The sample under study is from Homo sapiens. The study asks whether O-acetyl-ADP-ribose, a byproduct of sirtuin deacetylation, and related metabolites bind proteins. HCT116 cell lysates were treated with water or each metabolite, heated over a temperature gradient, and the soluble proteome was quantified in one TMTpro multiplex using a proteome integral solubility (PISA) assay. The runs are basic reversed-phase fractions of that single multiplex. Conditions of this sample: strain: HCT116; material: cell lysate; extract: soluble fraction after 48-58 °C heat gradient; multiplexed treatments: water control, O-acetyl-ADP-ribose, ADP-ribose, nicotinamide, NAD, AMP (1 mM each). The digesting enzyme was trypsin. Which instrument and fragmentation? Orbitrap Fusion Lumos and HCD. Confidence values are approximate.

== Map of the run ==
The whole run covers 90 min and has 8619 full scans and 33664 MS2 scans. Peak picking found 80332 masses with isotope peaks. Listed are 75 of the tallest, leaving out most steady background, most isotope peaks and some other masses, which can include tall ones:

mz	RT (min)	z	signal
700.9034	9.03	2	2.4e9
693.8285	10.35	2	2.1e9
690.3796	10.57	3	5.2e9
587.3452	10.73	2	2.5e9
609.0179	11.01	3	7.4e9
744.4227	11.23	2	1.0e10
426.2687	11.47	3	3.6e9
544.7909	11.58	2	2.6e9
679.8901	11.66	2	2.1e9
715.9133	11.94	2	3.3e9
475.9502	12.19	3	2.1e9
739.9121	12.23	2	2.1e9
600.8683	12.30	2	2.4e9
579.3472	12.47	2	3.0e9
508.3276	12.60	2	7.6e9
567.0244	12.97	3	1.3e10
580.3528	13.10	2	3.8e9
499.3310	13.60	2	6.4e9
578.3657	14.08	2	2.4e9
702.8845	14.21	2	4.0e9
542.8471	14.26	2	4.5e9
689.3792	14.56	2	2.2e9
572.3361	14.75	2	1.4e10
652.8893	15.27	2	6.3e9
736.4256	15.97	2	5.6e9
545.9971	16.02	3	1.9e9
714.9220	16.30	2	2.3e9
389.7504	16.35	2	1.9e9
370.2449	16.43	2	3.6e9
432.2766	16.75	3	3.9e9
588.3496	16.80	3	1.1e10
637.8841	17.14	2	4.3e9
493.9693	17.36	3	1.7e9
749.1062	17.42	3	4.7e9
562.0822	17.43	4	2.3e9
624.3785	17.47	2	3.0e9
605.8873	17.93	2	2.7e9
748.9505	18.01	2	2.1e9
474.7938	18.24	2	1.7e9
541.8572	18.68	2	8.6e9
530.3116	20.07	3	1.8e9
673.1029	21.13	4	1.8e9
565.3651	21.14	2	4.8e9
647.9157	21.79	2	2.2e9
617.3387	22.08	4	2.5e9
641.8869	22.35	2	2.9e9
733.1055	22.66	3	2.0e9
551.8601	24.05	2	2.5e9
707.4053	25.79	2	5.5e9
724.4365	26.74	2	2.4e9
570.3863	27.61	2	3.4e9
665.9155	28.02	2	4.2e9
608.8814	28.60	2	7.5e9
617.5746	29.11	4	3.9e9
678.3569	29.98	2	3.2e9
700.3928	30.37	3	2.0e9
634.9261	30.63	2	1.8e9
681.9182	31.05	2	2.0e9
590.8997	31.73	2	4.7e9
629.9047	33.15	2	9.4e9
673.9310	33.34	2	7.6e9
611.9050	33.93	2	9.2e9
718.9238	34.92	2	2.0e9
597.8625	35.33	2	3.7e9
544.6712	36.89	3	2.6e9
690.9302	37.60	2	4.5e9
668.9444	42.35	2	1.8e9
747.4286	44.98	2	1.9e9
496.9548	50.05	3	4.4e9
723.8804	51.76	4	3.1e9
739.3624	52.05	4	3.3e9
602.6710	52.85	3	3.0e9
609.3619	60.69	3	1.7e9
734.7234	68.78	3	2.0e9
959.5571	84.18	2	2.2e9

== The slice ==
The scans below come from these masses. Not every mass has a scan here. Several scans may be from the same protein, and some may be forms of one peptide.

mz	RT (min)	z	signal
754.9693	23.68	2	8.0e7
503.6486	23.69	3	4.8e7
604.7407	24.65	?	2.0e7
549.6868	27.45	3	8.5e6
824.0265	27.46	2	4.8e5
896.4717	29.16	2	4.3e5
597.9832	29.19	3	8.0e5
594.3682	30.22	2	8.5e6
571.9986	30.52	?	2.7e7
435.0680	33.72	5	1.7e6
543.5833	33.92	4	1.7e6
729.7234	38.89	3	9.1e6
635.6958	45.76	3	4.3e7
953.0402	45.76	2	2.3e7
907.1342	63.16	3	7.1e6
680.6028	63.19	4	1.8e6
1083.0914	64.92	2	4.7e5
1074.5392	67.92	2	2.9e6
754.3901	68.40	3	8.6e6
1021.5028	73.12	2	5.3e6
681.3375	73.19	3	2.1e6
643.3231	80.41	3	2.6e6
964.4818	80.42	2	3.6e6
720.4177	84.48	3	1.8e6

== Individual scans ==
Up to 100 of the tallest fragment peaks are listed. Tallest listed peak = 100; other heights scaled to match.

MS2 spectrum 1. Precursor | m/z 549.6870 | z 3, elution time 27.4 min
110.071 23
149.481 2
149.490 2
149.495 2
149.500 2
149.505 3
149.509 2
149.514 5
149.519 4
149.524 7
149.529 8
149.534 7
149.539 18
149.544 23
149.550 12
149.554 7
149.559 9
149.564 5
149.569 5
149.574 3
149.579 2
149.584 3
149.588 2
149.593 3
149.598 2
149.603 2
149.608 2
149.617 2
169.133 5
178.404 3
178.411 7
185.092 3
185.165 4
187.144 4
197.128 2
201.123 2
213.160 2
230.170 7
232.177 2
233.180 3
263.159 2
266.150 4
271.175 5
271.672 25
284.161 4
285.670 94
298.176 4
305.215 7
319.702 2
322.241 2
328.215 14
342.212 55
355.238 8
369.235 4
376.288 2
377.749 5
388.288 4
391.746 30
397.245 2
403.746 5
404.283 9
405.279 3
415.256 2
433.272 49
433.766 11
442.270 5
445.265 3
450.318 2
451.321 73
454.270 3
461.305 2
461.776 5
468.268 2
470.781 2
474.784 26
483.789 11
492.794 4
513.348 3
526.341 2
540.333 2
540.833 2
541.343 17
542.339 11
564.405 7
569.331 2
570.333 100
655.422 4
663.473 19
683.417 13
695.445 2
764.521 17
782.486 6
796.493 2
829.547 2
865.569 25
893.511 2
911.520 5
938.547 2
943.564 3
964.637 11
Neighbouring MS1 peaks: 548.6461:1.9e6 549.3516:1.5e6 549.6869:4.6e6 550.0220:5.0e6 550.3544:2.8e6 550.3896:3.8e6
Assigned peaks: 110.071 (imm(H)), 185.165 (internal IV-CO), 201.123 (internal VT), 213.160 (internal IV), 285.670 (b2++), 305.215 (cleaved tag), 342.212 (b3++), 391.746 (b4++), 405.279 (a1+), 415.256 (internal IVTT), 433.272 (b1+), 442.270 (b5++), 451.321 (y1+), 483.789 (b6-H2O++), 492.794 (b6++), 540.333 (b7-H2O++), 540.833 (b7-H2O++ isotope), 542.339 (a2+), 570.333 (b2+), 655.422 (a3+), 663.473 (y3+), 683.417 (b3+), 764.521 (y4+), 782.486 (b4+), 865.569 (y5+), 964.637 (y6+)
Call: (tmtpro)-QHIVTTLVK(tmtpro), probability 98%

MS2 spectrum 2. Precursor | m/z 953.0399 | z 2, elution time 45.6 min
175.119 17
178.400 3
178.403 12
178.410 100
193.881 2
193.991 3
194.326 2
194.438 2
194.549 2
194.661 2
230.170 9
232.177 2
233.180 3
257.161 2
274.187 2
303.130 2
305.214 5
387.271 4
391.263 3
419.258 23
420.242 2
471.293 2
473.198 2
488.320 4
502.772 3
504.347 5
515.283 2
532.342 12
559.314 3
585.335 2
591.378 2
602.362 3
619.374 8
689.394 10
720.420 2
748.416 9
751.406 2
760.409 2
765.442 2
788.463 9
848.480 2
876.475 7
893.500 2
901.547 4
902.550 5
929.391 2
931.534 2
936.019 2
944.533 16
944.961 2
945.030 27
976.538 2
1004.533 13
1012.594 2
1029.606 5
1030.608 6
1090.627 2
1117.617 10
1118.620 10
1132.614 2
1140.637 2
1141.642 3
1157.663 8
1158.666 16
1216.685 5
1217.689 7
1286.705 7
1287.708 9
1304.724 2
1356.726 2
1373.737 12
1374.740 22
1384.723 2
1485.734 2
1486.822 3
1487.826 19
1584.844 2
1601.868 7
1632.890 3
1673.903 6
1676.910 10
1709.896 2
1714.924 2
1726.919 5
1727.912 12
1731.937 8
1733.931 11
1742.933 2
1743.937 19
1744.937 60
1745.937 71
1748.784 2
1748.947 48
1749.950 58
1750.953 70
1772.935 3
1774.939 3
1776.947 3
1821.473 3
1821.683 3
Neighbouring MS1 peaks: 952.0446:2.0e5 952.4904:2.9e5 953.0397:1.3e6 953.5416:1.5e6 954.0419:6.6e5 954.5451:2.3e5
Assigned peaks: 175.119 (y1+), 257.161 (y2-NH3+), 274.187 (y2+), 303.130 (internal SNT), 305.214 (cleaved tag), 387.271 (y3+), 391.263 (a1+), 419.258 (b1+), 471.293 (y4-NH3+), 473.198 (internal SEQQ), 488.320 (y4+), 504.347 (a2+), 532.342 (b2+), 585.335 (y5-NH3+), 591.378 (a3+), 602.362 (y5+), 619.374 (b3+), 689.394 (y6+), 720.420 (a4+), 748.416 (b4+), 788.463 (y7+), 848.480 (a5+), 876.475 (b5+), 901.547 (y8+), 944.533 (prec-NH3++), 945.030 (prec-NH3++ isotope), 976.538 (a6+), 1004.533 (b6+), 1029.606 (y9+), 1117.617 (b7+), 1118.620 (b7+ isotope), 1140.637 (y10-NH3+), 1141.642 (y10-NH3+ isotope), 1157.663 (y10+), 1216.685 (b8+), 1217.689 (b8+ isotope), 1286.705 (y11+), 1287.708 (y11+ isotope), 1373.737 (y12+), 1486.822 (y13+)
Call: (tmtpro)-NLSEQQIVSNTLVR, probability 99%

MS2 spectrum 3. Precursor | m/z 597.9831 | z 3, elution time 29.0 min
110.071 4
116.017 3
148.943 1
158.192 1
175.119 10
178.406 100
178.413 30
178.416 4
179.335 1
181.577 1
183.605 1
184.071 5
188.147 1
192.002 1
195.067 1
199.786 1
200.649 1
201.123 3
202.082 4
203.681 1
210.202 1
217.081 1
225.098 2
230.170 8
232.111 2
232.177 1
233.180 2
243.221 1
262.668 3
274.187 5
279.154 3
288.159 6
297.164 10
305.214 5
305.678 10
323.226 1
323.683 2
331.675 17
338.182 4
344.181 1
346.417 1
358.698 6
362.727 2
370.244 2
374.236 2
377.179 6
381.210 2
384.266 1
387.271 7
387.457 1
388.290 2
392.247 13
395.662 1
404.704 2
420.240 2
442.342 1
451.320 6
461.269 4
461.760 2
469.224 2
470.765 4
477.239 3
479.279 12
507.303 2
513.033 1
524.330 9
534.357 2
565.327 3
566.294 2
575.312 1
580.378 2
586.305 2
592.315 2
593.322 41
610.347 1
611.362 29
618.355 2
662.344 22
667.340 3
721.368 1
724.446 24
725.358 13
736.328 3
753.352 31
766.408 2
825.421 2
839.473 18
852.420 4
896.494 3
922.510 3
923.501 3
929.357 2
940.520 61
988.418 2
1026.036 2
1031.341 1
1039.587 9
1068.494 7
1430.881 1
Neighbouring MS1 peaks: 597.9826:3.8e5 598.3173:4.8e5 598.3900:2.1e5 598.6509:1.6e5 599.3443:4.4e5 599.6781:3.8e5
Assigned peaks: 110.071 (imm(H)), 175.119 (y1+), 184.071 (internal SN-H2O), 201.123 (internal VT), 202.082 (internal SN), 217.081 (internal TD), 225.098 (internal SH), 262.668 (y4++), 274.187 (y2+), 305.214 (cleaved tag), 338.182 (internal ISH), 362.727 (y6++), 370.244 (y3-NH3+), 387.271 (y3+), 392.247 (b1+), 420.240 (y7++), 461.269 (b2-H2O+), 461.760 (y8-H2O++), 470.765 (y8++), 479.279 (b2+), 507.303 (y4-NH3+), 524.330 (y4+), 565.327 (a3+), 575.312 (b3-H2O+), 593.322 (b3+), 611.362 (y5+), 724.446 (y6+), 725.358 (a4+), 736.328 (b4-NH3+), 753.352 (b4+), 839.473 (y7+), 852.420 (b5+), 922.510 (y8-H2O+), 923.501 (y8-NH3+), 940.520 (y8+), 1039.587 (y9+), 1068.494 (b7+)
Call: (tmtpro)-SSNC(cam)VTDISHLVR, probability 99%

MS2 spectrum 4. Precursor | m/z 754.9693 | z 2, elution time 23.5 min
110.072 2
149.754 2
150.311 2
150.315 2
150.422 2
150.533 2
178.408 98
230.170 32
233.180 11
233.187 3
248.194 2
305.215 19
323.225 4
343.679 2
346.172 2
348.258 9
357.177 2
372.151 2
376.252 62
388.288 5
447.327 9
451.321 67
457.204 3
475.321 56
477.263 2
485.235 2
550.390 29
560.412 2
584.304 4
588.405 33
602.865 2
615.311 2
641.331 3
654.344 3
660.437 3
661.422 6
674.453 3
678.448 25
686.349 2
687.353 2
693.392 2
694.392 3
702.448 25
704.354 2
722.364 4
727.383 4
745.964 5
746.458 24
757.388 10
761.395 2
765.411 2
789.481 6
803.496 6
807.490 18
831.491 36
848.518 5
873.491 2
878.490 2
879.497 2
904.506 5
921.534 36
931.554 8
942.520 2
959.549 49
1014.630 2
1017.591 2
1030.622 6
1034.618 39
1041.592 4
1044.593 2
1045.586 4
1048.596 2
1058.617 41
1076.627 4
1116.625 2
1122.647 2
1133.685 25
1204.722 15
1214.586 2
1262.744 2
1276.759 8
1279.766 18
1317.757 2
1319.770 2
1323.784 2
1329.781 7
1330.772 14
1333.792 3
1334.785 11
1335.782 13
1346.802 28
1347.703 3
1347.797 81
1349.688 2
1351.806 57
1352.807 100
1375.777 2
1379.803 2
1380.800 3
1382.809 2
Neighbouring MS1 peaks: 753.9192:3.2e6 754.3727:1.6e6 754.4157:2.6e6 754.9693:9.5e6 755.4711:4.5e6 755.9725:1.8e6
Assigned peaks: 305.215 (cleaved tag), 348.258 (a1+), 357.177 (internal LNE), 372.151 (internal NEQ), 376.252 (b1+), 447.327 (a2+), 451.321 (y1+), 475.321 (b2+), 485.235 (internal LNEQ), 550.390 (y2+), 560.412 (a3+), 588.405 (b3+), 660.437 (y3-H2O+), 661.422 (y3-NH3+), 674.453 (a4+), 678.448 (y3+), 702.448 (b4+), 745.964 (prec-H2O++), 746.458 (prec-NH3++), 789.481 (y4-H2O+), 803.496 (a5+), 807.490 (y4+), 831.491 (b5+), 904.506 (y5-NH3+), 921.534 (y5+), 931.554 (a6+), 942.520 (b6-NH3+), 959.549 (b6+), 1017.591 (y6-NH3+), 1030.622 (a7+), 1034.618 (y6+), 1041.592 (b7-NH3+), 1058.617 (b7+), 1133.685 (y7+)
Call: (tmtpro)-AVLNEQVK(tmtpro), probability 99%

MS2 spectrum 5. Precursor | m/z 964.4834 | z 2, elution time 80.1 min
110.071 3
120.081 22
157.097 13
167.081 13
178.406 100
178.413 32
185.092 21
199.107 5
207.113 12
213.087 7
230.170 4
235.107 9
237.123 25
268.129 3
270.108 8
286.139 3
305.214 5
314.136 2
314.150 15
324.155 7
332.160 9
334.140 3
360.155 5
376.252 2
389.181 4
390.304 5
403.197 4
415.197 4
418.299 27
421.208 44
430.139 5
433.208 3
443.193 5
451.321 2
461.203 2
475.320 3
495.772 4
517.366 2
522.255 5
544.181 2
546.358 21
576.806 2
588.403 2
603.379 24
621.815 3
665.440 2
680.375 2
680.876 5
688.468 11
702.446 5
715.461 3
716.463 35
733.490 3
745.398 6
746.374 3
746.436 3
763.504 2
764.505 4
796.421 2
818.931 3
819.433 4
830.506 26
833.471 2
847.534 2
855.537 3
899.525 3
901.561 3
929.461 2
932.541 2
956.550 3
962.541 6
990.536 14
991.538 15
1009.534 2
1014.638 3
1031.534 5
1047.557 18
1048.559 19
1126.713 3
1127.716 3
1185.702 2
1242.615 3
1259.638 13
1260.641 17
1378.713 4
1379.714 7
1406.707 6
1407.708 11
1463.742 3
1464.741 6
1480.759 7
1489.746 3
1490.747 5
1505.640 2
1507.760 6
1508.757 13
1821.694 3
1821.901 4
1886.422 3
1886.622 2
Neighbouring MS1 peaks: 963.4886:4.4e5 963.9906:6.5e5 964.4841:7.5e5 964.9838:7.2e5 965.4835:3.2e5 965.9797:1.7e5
Assigned peaks: 120.081 (imm(F)), 237.123 (y2+), 268.129 (internal TPS-H2O), 270.108 (internal GPD), 286.139 (internal TPS), 305.214 (cleaved tag), 314.150 (internal PSF-H2O), 324.155 (y3+), 332.160 (internal PSF), 360.155 (internal PDF), 390.304 (a1+), 403.197 (y4-H2O+), 418.299 (b1+), 421.208 (y4+), 430.139 (internal C(cam)GPD), 433.208 (internal FTPS), 461.203 (internal PDFT), 522.255 (y5+), 546.358 (b2+), 603.379 (b3+), 688.468 (a4+), 716.463 (b4+), 830.506 (b5+), 962.541 (a6+), 990.536 (b6+), 991.538 (b6+ isotope), 1047.557 (b7+), 1048.559 (b7+ isotope), 1242.615 (b9-NH3+), 1259.638 (b9+), 1260.641 (b9+ isotope), 1378.713 (a10+), 1406.707 (b10+), 1489.746 (b11-H2O+), 1490.747 (b11-H2O+ isotope), 1507.760 (b11+)
Call: (tmtpro)-LQGINC(cam)GPDFTPSFA, probability 99%

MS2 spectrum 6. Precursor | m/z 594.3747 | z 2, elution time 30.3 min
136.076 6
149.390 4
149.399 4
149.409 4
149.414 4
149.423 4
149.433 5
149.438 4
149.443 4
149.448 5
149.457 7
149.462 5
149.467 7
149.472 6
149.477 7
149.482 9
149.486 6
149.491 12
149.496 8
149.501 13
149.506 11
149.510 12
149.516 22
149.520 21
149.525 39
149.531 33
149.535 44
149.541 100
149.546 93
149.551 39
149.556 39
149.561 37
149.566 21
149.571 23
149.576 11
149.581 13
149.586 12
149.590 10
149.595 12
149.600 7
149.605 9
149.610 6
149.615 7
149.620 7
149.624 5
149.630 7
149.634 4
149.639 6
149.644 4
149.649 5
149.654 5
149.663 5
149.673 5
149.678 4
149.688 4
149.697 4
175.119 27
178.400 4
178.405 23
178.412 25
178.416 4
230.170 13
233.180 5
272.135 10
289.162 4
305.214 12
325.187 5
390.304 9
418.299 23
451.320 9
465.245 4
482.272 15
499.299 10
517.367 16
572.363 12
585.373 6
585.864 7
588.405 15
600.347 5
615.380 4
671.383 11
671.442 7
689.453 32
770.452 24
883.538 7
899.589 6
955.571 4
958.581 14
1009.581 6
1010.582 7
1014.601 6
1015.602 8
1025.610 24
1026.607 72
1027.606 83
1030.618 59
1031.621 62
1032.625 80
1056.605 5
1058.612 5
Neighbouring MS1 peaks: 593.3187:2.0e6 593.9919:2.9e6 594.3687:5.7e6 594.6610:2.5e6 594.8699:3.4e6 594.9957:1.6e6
Assigned peaks: 175.119 (y1+), 272.135 (y2-NH3+), 289.162 (y2+), 305.214 (cleaved tag), 390.304 (a1+), 418.299 (b1+), 482.272 (y4-NH3+), 499.299 (y4+), 517.367 (b2+), 585.373 (prec-H2O++), 585.864 (prec-NH3++), 588.405 (b3+), 600.347 (y5+), 671.383 (y6+), 671.442 (b4-H2O+), 689.453 (b4+), 770.452 (y7+), 899.589 (b6+)
Call: (tmtpro)-LVATPLNR, probability 85%

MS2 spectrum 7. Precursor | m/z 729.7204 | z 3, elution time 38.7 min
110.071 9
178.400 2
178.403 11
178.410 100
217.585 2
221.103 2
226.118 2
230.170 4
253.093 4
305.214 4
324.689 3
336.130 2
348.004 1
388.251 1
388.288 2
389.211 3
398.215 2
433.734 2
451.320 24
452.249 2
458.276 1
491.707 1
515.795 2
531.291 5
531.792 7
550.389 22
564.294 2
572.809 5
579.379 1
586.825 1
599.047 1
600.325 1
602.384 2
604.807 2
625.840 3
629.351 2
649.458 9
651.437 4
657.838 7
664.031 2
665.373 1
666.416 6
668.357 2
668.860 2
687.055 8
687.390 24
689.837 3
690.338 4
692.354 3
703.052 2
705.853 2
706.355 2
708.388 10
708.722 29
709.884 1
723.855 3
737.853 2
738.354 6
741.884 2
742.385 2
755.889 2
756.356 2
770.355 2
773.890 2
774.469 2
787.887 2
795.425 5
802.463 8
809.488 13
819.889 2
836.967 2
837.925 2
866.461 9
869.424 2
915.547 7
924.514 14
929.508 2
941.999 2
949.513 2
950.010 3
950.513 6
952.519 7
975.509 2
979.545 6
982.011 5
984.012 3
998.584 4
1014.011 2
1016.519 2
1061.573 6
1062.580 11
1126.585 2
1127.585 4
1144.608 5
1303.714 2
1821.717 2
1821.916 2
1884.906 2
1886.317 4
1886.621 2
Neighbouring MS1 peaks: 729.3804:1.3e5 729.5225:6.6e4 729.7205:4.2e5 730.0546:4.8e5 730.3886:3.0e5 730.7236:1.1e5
Assigned peaks: 110.071 (imm(H)), 305.214 (cleaved tag), 451.320 (y1+), 452.249 (b1+), 531.291 (y6++), 550.389 (y2+), 572.809 (y7-CH4SO++), 602.384 (b3-CH4SO+), 604.807 (y7++), 649.458 (y3+), 689.837 (b9++), 690.338 (b9++ isotope), 708.388 (prec-CH4SO+++), 795.425 (b4+), 802.463 (b5-CH4SO+), 809.488 (y4+), 866.461 (b5+), 915.547 (b6-CH4SO+), 924.514 (y5+), 979.545 (b6+), 1061.573 (y6+), 1062.580 (b7-CH4SO+), 1126.585 (b7+), 1144.608 (y7-CH4SO+)
Call: (tmtpro)-M(ox)LTEAIM(ox)HDC(cam)VVK(tmtpro), probability 99%

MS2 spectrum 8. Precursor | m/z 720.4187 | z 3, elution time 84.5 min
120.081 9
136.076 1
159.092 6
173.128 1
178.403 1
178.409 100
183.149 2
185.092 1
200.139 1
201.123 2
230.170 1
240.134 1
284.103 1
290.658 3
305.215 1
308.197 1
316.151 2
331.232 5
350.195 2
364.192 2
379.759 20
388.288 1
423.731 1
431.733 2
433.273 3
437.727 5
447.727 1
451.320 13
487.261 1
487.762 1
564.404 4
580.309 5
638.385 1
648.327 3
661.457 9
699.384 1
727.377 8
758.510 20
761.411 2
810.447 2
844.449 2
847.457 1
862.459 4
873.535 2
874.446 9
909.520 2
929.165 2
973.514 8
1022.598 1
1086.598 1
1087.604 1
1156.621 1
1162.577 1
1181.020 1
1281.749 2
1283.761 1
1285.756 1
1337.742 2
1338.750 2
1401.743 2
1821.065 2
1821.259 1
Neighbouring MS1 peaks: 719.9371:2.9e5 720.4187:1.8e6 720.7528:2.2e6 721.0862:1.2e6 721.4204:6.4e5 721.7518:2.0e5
Assigned peaks: 120.081 (imm(F)), 173.128 (internal IS-CO), 201.123 (internal IS), 305.215 (cleaved tag), 308.197 (internal PPI), 316.151 (internal SLD), 331.232 (y3++), 379.759 (y4++), 433.273 (b1+), 451.320 (y1+), 564.404 (y2+), 580.309 (b2+), 661.457 (y3+), 699.384 (a3+), 727.377 (b3+), 758.510 (y4+), 810.447 (b4-CH4SO+), 873.535 (y5+), 874.446 (b4+), 909.520 (b5-CH4SO+), 973.514 (b5+), 1022.598 (b6-CH4SO+), 1086.598 (b6+), 1087.604 (b6+ isotope), 1337.742 (b9-CH4SO+), 1338.750 (b9-CH4SO+ isotope), 1401.743 (b9+)
Call: (tmtpro)-QM(ox)FFVISLDPPIK(tmtpro), probability 99%

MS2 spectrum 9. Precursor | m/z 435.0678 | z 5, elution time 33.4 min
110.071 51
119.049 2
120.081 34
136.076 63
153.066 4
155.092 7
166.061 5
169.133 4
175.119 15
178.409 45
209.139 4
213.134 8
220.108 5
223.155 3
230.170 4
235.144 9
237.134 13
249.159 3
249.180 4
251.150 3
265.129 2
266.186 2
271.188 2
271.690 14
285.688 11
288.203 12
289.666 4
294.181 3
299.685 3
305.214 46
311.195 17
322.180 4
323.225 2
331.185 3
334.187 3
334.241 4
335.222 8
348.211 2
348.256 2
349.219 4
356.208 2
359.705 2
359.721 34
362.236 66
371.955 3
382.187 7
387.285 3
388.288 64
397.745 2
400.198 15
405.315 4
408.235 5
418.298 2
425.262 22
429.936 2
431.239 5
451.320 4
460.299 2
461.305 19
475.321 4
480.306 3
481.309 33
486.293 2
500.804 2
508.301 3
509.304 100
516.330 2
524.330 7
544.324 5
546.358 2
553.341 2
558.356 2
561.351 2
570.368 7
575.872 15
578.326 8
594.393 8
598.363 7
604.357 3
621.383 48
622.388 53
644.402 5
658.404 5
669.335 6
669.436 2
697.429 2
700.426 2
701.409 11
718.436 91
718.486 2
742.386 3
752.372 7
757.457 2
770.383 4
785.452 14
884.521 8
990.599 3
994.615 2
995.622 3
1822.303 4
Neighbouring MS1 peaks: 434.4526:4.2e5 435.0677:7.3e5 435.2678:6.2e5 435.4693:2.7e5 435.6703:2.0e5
Assigned peaks: 110.071 (imm(H)), 120.081 (imm(F)), 136.076 (imm(Y)), 175.119 (y1+), 209.139 (internal VH-CO), 213.134 (y3++), 223.155 (internal HI-CO), 237.134 (internal VH), 251.150 (internal HI), 288.203 (y2+), 294.181 (internal PPV), 305.214 (cleaved tag), 311.195 (y5++), 334.187 (internal PVH), 334.241 (a1+), 359.721 (y6++), 362.236 (b1+), 400.198 (internal YVH), 408.235 (y3-NH3+), 425.262 (y3+), 429.936 (y8+++), 431.239 (internal PPVH), 481.309 (a2+), 509.304 (b2+), 524.330 (y4+), 544.324 (internal PPVHI), 570.368 (internal HK(tmtpro)), 575.872 (y7++), 594.393 (a3+), 604.357 (y5-NH3+), 621.383 (y5+), 622.388 (b3+), 644.402 (y8++), 669.436 (internal VHK(tmtpro)), 701.409 (y6-NH3+), 718.436 (y6+), 757.457 (a4+), 785.452 (b4+), 884.521 (b5+)
Call: (tmtpro)-GFIYVHK(tmtpro)PPVHIR, probability 99%

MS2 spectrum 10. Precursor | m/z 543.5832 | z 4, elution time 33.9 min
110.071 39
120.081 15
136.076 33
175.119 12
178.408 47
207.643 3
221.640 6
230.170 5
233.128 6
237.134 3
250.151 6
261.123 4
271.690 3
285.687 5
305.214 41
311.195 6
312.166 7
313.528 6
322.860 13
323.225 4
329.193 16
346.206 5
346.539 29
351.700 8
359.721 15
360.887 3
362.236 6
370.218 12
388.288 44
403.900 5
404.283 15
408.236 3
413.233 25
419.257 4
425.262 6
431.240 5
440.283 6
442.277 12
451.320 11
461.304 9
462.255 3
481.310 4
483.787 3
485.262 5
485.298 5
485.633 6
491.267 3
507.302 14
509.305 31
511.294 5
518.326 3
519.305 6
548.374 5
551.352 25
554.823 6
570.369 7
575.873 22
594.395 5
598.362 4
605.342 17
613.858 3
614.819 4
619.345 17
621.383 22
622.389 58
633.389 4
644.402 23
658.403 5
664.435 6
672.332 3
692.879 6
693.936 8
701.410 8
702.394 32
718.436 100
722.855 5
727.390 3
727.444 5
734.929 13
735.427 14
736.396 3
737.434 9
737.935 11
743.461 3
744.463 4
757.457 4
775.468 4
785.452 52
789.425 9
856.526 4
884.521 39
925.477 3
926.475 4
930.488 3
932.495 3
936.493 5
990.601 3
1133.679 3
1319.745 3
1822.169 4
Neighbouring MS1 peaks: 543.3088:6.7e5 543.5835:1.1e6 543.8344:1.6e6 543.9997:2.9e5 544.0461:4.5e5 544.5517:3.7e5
Same neutral mass as scan 9, in a different charge state. The peaks in common include scan 9's y1+, y3+, y5+, y5++, y6+, y6++, y7++ and y8++.
Assigned peaks: 110.071 (imm(H)), 120.081 (imm(F)), 136.076 (imm(Y)), 175.119 (y1+), 237.134 (internal VH), 305.214 (cleaved tag), 311.195 (y5++), 359.721 (y6++), 362.236 (b1+), 408.236 (y3-NH3+), 425.262 (y3+), 431.240 (internal PPVH), 481.310 (a2+), 485.298 (b7+++), 485.633 (b7+++ isotope), 507.302 (y4-NH3+), 509.305 (b2+), 511.294 (b6++), 570.369 (internal HK(tmtpro)), 575.873 (y7++), 594.395 (a3+), 621.383 (y5+), 622.389 (b3+), 644.402 (y8++), 693.936 (y9++), 701.410 (y6-NH3+), 718.436 (y6+), 727.444 (b7++), 757.457 (a4+), 775.468 (y10++), 785.452 (b4+), 856.526 (a5+), 884.521 (b5+)
Call: (tmtpro)-GFIYVHK(tmtpro)PPVHIR, probability 99%

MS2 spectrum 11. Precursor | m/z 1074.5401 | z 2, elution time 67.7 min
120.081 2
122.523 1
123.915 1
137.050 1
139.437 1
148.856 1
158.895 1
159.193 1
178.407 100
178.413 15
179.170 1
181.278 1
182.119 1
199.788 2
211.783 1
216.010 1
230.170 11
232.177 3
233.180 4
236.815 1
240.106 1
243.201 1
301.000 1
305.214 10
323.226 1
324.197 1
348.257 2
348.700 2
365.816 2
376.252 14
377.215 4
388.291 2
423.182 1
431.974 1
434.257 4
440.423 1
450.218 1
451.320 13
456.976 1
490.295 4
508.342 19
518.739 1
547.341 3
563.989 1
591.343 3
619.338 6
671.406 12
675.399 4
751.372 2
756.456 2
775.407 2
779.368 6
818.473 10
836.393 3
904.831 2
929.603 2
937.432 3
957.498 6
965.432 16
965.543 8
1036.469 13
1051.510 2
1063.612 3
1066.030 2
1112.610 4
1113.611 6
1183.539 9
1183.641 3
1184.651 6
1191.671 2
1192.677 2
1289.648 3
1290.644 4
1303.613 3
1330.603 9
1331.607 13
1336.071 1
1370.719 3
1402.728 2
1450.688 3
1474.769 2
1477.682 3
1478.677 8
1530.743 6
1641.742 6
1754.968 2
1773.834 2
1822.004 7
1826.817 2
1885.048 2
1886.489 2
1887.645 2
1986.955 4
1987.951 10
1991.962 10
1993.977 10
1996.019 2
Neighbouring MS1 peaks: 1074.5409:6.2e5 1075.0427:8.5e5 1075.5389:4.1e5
Assigned peaks: 120.081 (imm(F)), 305.214 (cleaved tag), 348.257 (a1+), 376.252 (b1+), 451.320 (y1+), 490.295 (b2+), 508.342 (y2+), 591.343 (a3+), 619.338 (b3+), 671.406 (y3+), 751.372 (a4+), 779.368 (b4+), 818.473 (y4+), 836.393 (b5+), 937.432 (a6+), 965.432 (b6+), 965.543 (y5+), 1036.469 (b7+), 1066.030 (prec-NH3++), 1112.610 (y6+), 1183.539 (b8+), 1183.641 (y7+), 1330.603 (b9+), 1331.607 (b9+ isotope), 1477.682 (b10+)
Call: (tmtpro)-ANEC(cam)GEAFFFYGK(tmtpro), probability 99%

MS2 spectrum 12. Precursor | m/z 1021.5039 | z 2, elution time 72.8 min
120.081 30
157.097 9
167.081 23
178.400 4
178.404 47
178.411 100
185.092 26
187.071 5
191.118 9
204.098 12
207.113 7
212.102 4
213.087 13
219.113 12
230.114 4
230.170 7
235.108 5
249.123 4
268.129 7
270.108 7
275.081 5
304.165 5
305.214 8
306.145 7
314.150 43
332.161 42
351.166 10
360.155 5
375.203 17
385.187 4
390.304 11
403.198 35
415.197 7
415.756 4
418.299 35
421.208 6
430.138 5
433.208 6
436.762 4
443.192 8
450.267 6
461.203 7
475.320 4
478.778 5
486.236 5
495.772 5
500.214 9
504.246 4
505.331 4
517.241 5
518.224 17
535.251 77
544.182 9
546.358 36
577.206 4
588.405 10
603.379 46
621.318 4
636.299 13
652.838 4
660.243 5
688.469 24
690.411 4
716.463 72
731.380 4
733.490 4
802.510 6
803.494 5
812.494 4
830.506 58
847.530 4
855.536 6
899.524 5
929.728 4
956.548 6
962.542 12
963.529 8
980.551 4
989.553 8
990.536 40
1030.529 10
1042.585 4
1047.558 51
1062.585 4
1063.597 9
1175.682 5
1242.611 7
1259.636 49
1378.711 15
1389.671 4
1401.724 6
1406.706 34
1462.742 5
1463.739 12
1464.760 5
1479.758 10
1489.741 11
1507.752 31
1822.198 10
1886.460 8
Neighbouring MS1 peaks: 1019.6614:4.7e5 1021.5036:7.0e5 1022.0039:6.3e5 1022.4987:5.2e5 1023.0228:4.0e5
Relative to scan 5, the neutral mass is about 114.04 Da heavier. The peaks in common include scan 5's b3+, b4+, b5+, b6+, b7+, b9+, b10+ and b11+. Shifted by that mass: that scan's y2+ to 351.166 (y3+ here), y4+ to 535.251 (y5+ here), y5+ to 636.299 (y6+ here).
Assigned peaks: 120.081 (imm(F)), 157.097 (internal PS-CO), 167.081 (internal PS-H2O), 185.092 (internal PS), 187.071 (y2-NH3+), 191.118 (internal FA-CO), 204.098 (y2+), 207.113 (internal SF-CO), 213.087 (internal PD), 219.113 (internal FA), 235.108 (internal SF), 249.123 (internal FT), 270.108 (internal GPD), 275.081 (internal NC(cam)), 305.214 (cleaved tag), 306.145 (internal SFA), 314.150 (internal PSF-H2O), 332.161 (internal PSF), 351.166 (y3+), 360.155 (internal PDF), 390.304 (a1+), 403.198 (internal PSFA), 418.299 (b1+), 430.138 (internal C(cam)GPD), 433.208 (internal FTPS), 461.203 (internal PDFT), 517.241 (y5-H2O+), 518.224 (y5-NH3+), 535.251 (y5+), 546.358 (b2+), 603.379 (b3+), 636.299 (y6+), 688.469 (a4+), 716.463 (b4+), 802.510 (a5+), 812.494 (b5-H2O+), 830.506 (b5+), 962.542 (a6+), 990.536 (b6+), 1030.529 (b7-NH3+), 1047.558 (b7+), 1242.611 (b9-NH3+), 1259.636 (b9+), 1378.711 (a10+), 1389.671 (b10-NH3+), 1406.706 (b10+), 1479.758 (a11+), 1489.741 (b11-H2O+), 1507.752 (b11+)
Call: (tmtpro)-LQGINC(cam)GPDFTPSFAN, probability 99%

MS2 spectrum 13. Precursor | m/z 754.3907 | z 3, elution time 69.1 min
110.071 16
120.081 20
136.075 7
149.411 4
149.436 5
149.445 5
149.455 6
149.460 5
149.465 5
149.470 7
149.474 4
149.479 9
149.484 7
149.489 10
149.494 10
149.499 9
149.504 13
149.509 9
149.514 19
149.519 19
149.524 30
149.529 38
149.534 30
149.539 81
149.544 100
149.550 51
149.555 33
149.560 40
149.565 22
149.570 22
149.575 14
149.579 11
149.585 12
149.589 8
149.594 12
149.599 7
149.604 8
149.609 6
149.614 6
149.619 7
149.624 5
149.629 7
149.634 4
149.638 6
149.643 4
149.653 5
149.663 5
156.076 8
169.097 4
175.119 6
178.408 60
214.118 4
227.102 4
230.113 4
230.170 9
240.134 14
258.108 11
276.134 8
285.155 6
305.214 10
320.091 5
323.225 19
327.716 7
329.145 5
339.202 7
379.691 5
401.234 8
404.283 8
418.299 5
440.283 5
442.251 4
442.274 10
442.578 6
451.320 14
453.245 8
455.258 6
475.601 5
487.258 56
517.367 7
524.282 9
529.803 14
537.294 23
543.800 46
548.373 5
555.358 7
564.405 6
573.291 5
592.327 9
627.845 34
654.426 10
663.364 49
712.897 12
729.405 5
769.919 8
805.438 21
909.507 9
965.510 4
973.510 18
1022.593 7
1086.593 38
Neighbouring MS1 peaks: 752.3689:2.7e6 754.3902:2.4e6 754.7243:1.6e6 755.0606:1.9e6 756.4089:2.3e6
Assigned peaks: 110.071 (imm(H)), 120.081 (imm(F)), 230.113 (y3-H2O+), 240.134 (internal PAA), 285.155 (internal AVN), 305.214 (cleaved tag), 320.091 (internal M(ox)GD), 327.716 (b3++), 329.145 (internal QEA), 339.202 (internal PAAV), 401.234 (b4++), 442.274 (b1+), 453.245 (internal PAAVN), 487.258 (b6++), 524.282 (internal PAAVNA), 543.800 (b7++), 555.358 (b2+), 592.327 (b8++), 627.845 (b9++), 654.426 (b3+), 663.364 (b10++), 712.897 (b11++), 769.919 (b12++), 805.438 (b13++), 909.507 (b6-CH4SO+), 973.510 (b6+), 1022.593 (b7-CH4SO+), 1086.593 (b7+)
Call: (tmtpro)-HLVM(ox)GDIPAAVNAFQEAAS, probability 99%

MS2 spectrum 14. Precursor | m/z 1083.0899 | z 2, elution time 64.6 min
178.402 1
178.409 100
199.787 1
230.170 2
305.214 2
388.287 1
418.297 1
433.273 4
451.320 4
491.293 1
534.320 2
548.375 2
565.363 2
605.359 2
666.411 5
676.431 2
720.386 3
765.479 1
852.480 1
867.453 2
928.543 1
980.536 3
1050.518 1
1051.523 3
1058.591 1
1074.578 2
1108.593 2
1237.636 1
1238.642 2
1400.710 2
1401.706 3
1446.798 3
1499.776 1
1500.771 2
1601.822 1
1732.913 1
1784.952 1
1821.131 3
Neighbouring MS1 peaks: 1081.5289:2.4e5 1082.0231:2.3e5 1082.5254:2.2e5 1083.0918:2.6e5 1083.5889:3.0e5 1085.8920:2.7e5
Assigned peaks: 305.214 (cleaved tag), 433.273 (b1+), 451.320 (y1+), 534.320 (b2+), 565.363 (y2+), 605.359 (b3+), 666.411 (y3+), 720.386 (b4+), 765.479 (y4+), 867.453 (b5+), 928.543 (y5+), 980.536 (b6+), 1074.578 (prec-NH3++), 1108.593 (b7+), 1237.636 (b8+), 1238.642 (b8+ isotope), 1400.710 (b9+), 1499.776 (b10+), 1500.771 (b10+ isotope), 1732.913 (y12+)
Call: (tmtpro)-QTADFLQEYVTNK(tmtpro), probability 99%

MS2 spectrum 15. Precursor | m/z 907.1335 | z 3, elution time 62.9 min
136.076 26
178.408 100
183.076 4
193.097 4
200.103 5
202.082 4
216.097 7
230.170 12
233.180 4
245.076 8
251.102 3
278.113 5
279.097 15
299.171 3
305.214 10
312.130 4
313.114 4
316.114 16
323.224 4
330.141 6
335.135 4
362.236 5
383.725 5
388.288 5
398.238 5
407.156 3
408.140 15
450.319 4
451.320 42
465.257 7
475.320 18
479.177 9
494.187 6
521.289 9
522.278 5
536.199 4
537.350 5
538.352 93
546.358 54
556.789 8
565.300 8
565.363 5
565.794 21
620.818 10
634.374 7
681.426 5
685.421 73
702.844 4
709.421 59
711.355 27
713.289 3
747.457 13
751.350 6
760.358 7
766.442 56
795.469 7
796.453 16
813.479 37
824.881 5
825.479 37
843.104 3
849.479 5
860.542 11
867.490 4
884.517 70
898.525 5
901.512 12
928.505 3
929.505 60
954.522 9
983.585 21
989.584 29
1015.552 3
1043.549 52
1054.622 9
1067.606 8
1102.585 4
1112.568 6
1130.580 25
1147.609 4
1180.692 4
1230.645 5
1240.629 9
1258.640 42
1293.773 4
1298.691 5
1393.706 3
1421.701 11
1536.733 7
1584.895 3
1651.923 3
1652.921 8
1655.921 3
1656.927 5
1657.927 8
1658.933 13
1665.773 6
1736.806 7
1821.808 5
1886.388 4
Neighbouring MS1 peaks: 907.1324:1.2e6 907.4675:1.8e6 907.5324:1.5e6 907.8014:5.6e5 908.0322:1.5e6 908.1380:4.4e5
Assigned peaks: 136.076 (imm(Y)), 200.103 (internal AQ), 202.082 (internal NS), 216.097 (internal SQ), 245.076 (internal DE), 251.102 (internal YD-CO), 278.113 (internal YN), 279.097 (internal YD), 299.171 (internal VAQ), 305.214 (cleaved tag), 312.130 (internal NSQ-H2O), 316.114 (internal DEA), 330.141 (internal NSQ), 335.135 (internal GYN), 362.236 (b1+), 398.238 (y4-H2O++), 407.156 (internal QYD), 408.140 (internal YDE), 451.320 (y1+), 475.320 (b2+), 479.177 (internal YDEA), 494.187 (internal SQYD), 536.199 (internal QYDE), 538.352 (y2+), 546.358 (b3+), 681.426 (a4+), 685.421 (y3+), 709.421 (b4+), 766.442 (b5+), 795.469 (y4-H2O+), 796.453 (y4-NH3+), 813.479 (y4+), 867.490 (y5-NH3+), 884.517 (y5+), 901.512 (a6+), 929.505 (b6+), 983.585 (y6+), 1015.552 (a7+), 1043.549 (b7+), 1054.622 (y7+), 1102.585 (a8+), 1112.568 (b8-H2O+), 1130.580 (b8+), 1230.645 (a9+), 1240.629 (b9-H2O+), 1258.640 (b9+), 1298.691 (y9+), 1393.706 (a10+), 1421.701 (b10+), 1536.733 (b11+), 1665.773 (b12+), 1736.806 (b13+)
Call: (tmtpro)-GLAYGYNSQYDEAVAQFSK(tmtpro), probability 99%

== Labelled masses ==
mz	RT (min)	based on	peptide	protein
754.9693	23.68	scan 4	(tmtpro)-AVLNEQVK(tmtpro)	NASP
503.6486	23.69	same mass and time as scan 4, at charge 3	(tmtpro)-AVLNEQVK(tmtpro)	NASP
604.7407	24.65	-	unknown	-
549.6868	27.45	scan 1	(tmtpro)-QHIVTTLVK(tmtpro)	PCYOX1
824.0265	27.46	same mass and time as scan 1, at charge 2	(tmtpro)-QHIVTTLVK(tmtpro)	PCYOX1
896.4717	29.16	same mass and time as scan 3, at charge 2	(tmtpro)-SSNC(cam)VTDISHLVR	NASP
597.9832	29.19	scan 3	(tmtpro)-SSNC(cam)VTDISHLVR	NASP
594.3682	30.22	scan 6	(tmtpro)-LVATPLNR	PCYOX1
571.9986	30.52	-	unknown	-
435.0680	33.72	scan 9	(tmtpro)-GFIYVHK(tmtpro)PPVHIR	SSRP1
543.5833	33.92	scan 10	(tmtpro)-GFIYVHK(tmtpro)PPVHIR	SSRP1
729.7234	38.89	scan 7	(tmtpro)-M(ox)LTEAIM(ox)HDC(cam)VVK(tmtpro)	EIF4G1 (or a close relative)
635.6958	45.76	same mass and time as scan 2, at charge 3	(tmtpro)-NLSEQQIVSNTLVR	EIF4G1
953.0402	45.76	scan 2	(tmtpro)-NLSEQQIVSNTLVR	EIF4G1
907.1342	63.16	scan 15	(tmtpro)-GLAYGYNSQYDEAVAQFSK(tmtpro)	NASP
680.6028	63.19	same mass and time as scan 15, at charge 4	(tmtpro)-GLAYGYNSQYDEAVAQFSK(tmtpro)	NASP
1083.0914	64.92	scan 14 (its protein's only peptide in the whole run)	(tmtpro)-QTADFLQEYVTNK(tmtpro)	AKAP8L (rests on one peptide)
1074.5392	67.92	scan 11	(tmtpro)-ANEC(cam)GEAFFFYGK(tmtpro)	NASP
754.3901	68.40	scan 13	(tmtpro)-HLVM(ox)GDIPAAVNAFQEAAS	NASP
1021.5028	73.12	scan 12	(tmtpro)-LQGINC(cam)GPDFTPSFAN	EIF4G1
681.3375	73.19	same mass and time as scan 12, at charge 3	(tmtpro)-LQGINC(cam)GPDFTPSFAN	EIF4G1
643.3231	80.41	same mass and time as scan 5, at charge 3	(tmtpro)-LQGINC(cam)GPDFTPSFA	EIF4G1
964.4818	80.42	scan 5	(tmtpro)-LQGINC(cam)GPDFTPSFA	EIF4G1
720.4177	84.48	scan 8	(tmtpro)-QM(ox)FFVISLDPPIK(tmtpro)	SSRP1

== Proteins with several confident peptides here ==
- Scans 1 and 6: 2 peptides of Prenylcysteine oxidase 1 (PCYOX1, Q9UHG3). These scans cover residues 312-319 and 341-349 of its 505 residues.
- Scans 2, 5, 7 and 12: 4 peptides of Eukaryotic translation initiation factor 4 gamma 1 (EIF4G1, Q04637). These scans cover residues 657-672, 910-922 and 1467-1480 of its 1599 residues. 1 of the peptides could also come from a close relative.
- Scans 3, 4, 11, 13 and 15: 5 peptides of Nuclear autoantigenic sperm protein (NASP, P49321). These scans cover residues 53-71, 81-93, 591-609, 619-626 and 705-717 of its 788 residues.
- Scans 8, 9 and 10: 2 peptides of FACT complex subunit SSRP1 (SSRP1, Q08945). These scans cover residues 252-264 and 358-370 of its 709 residues.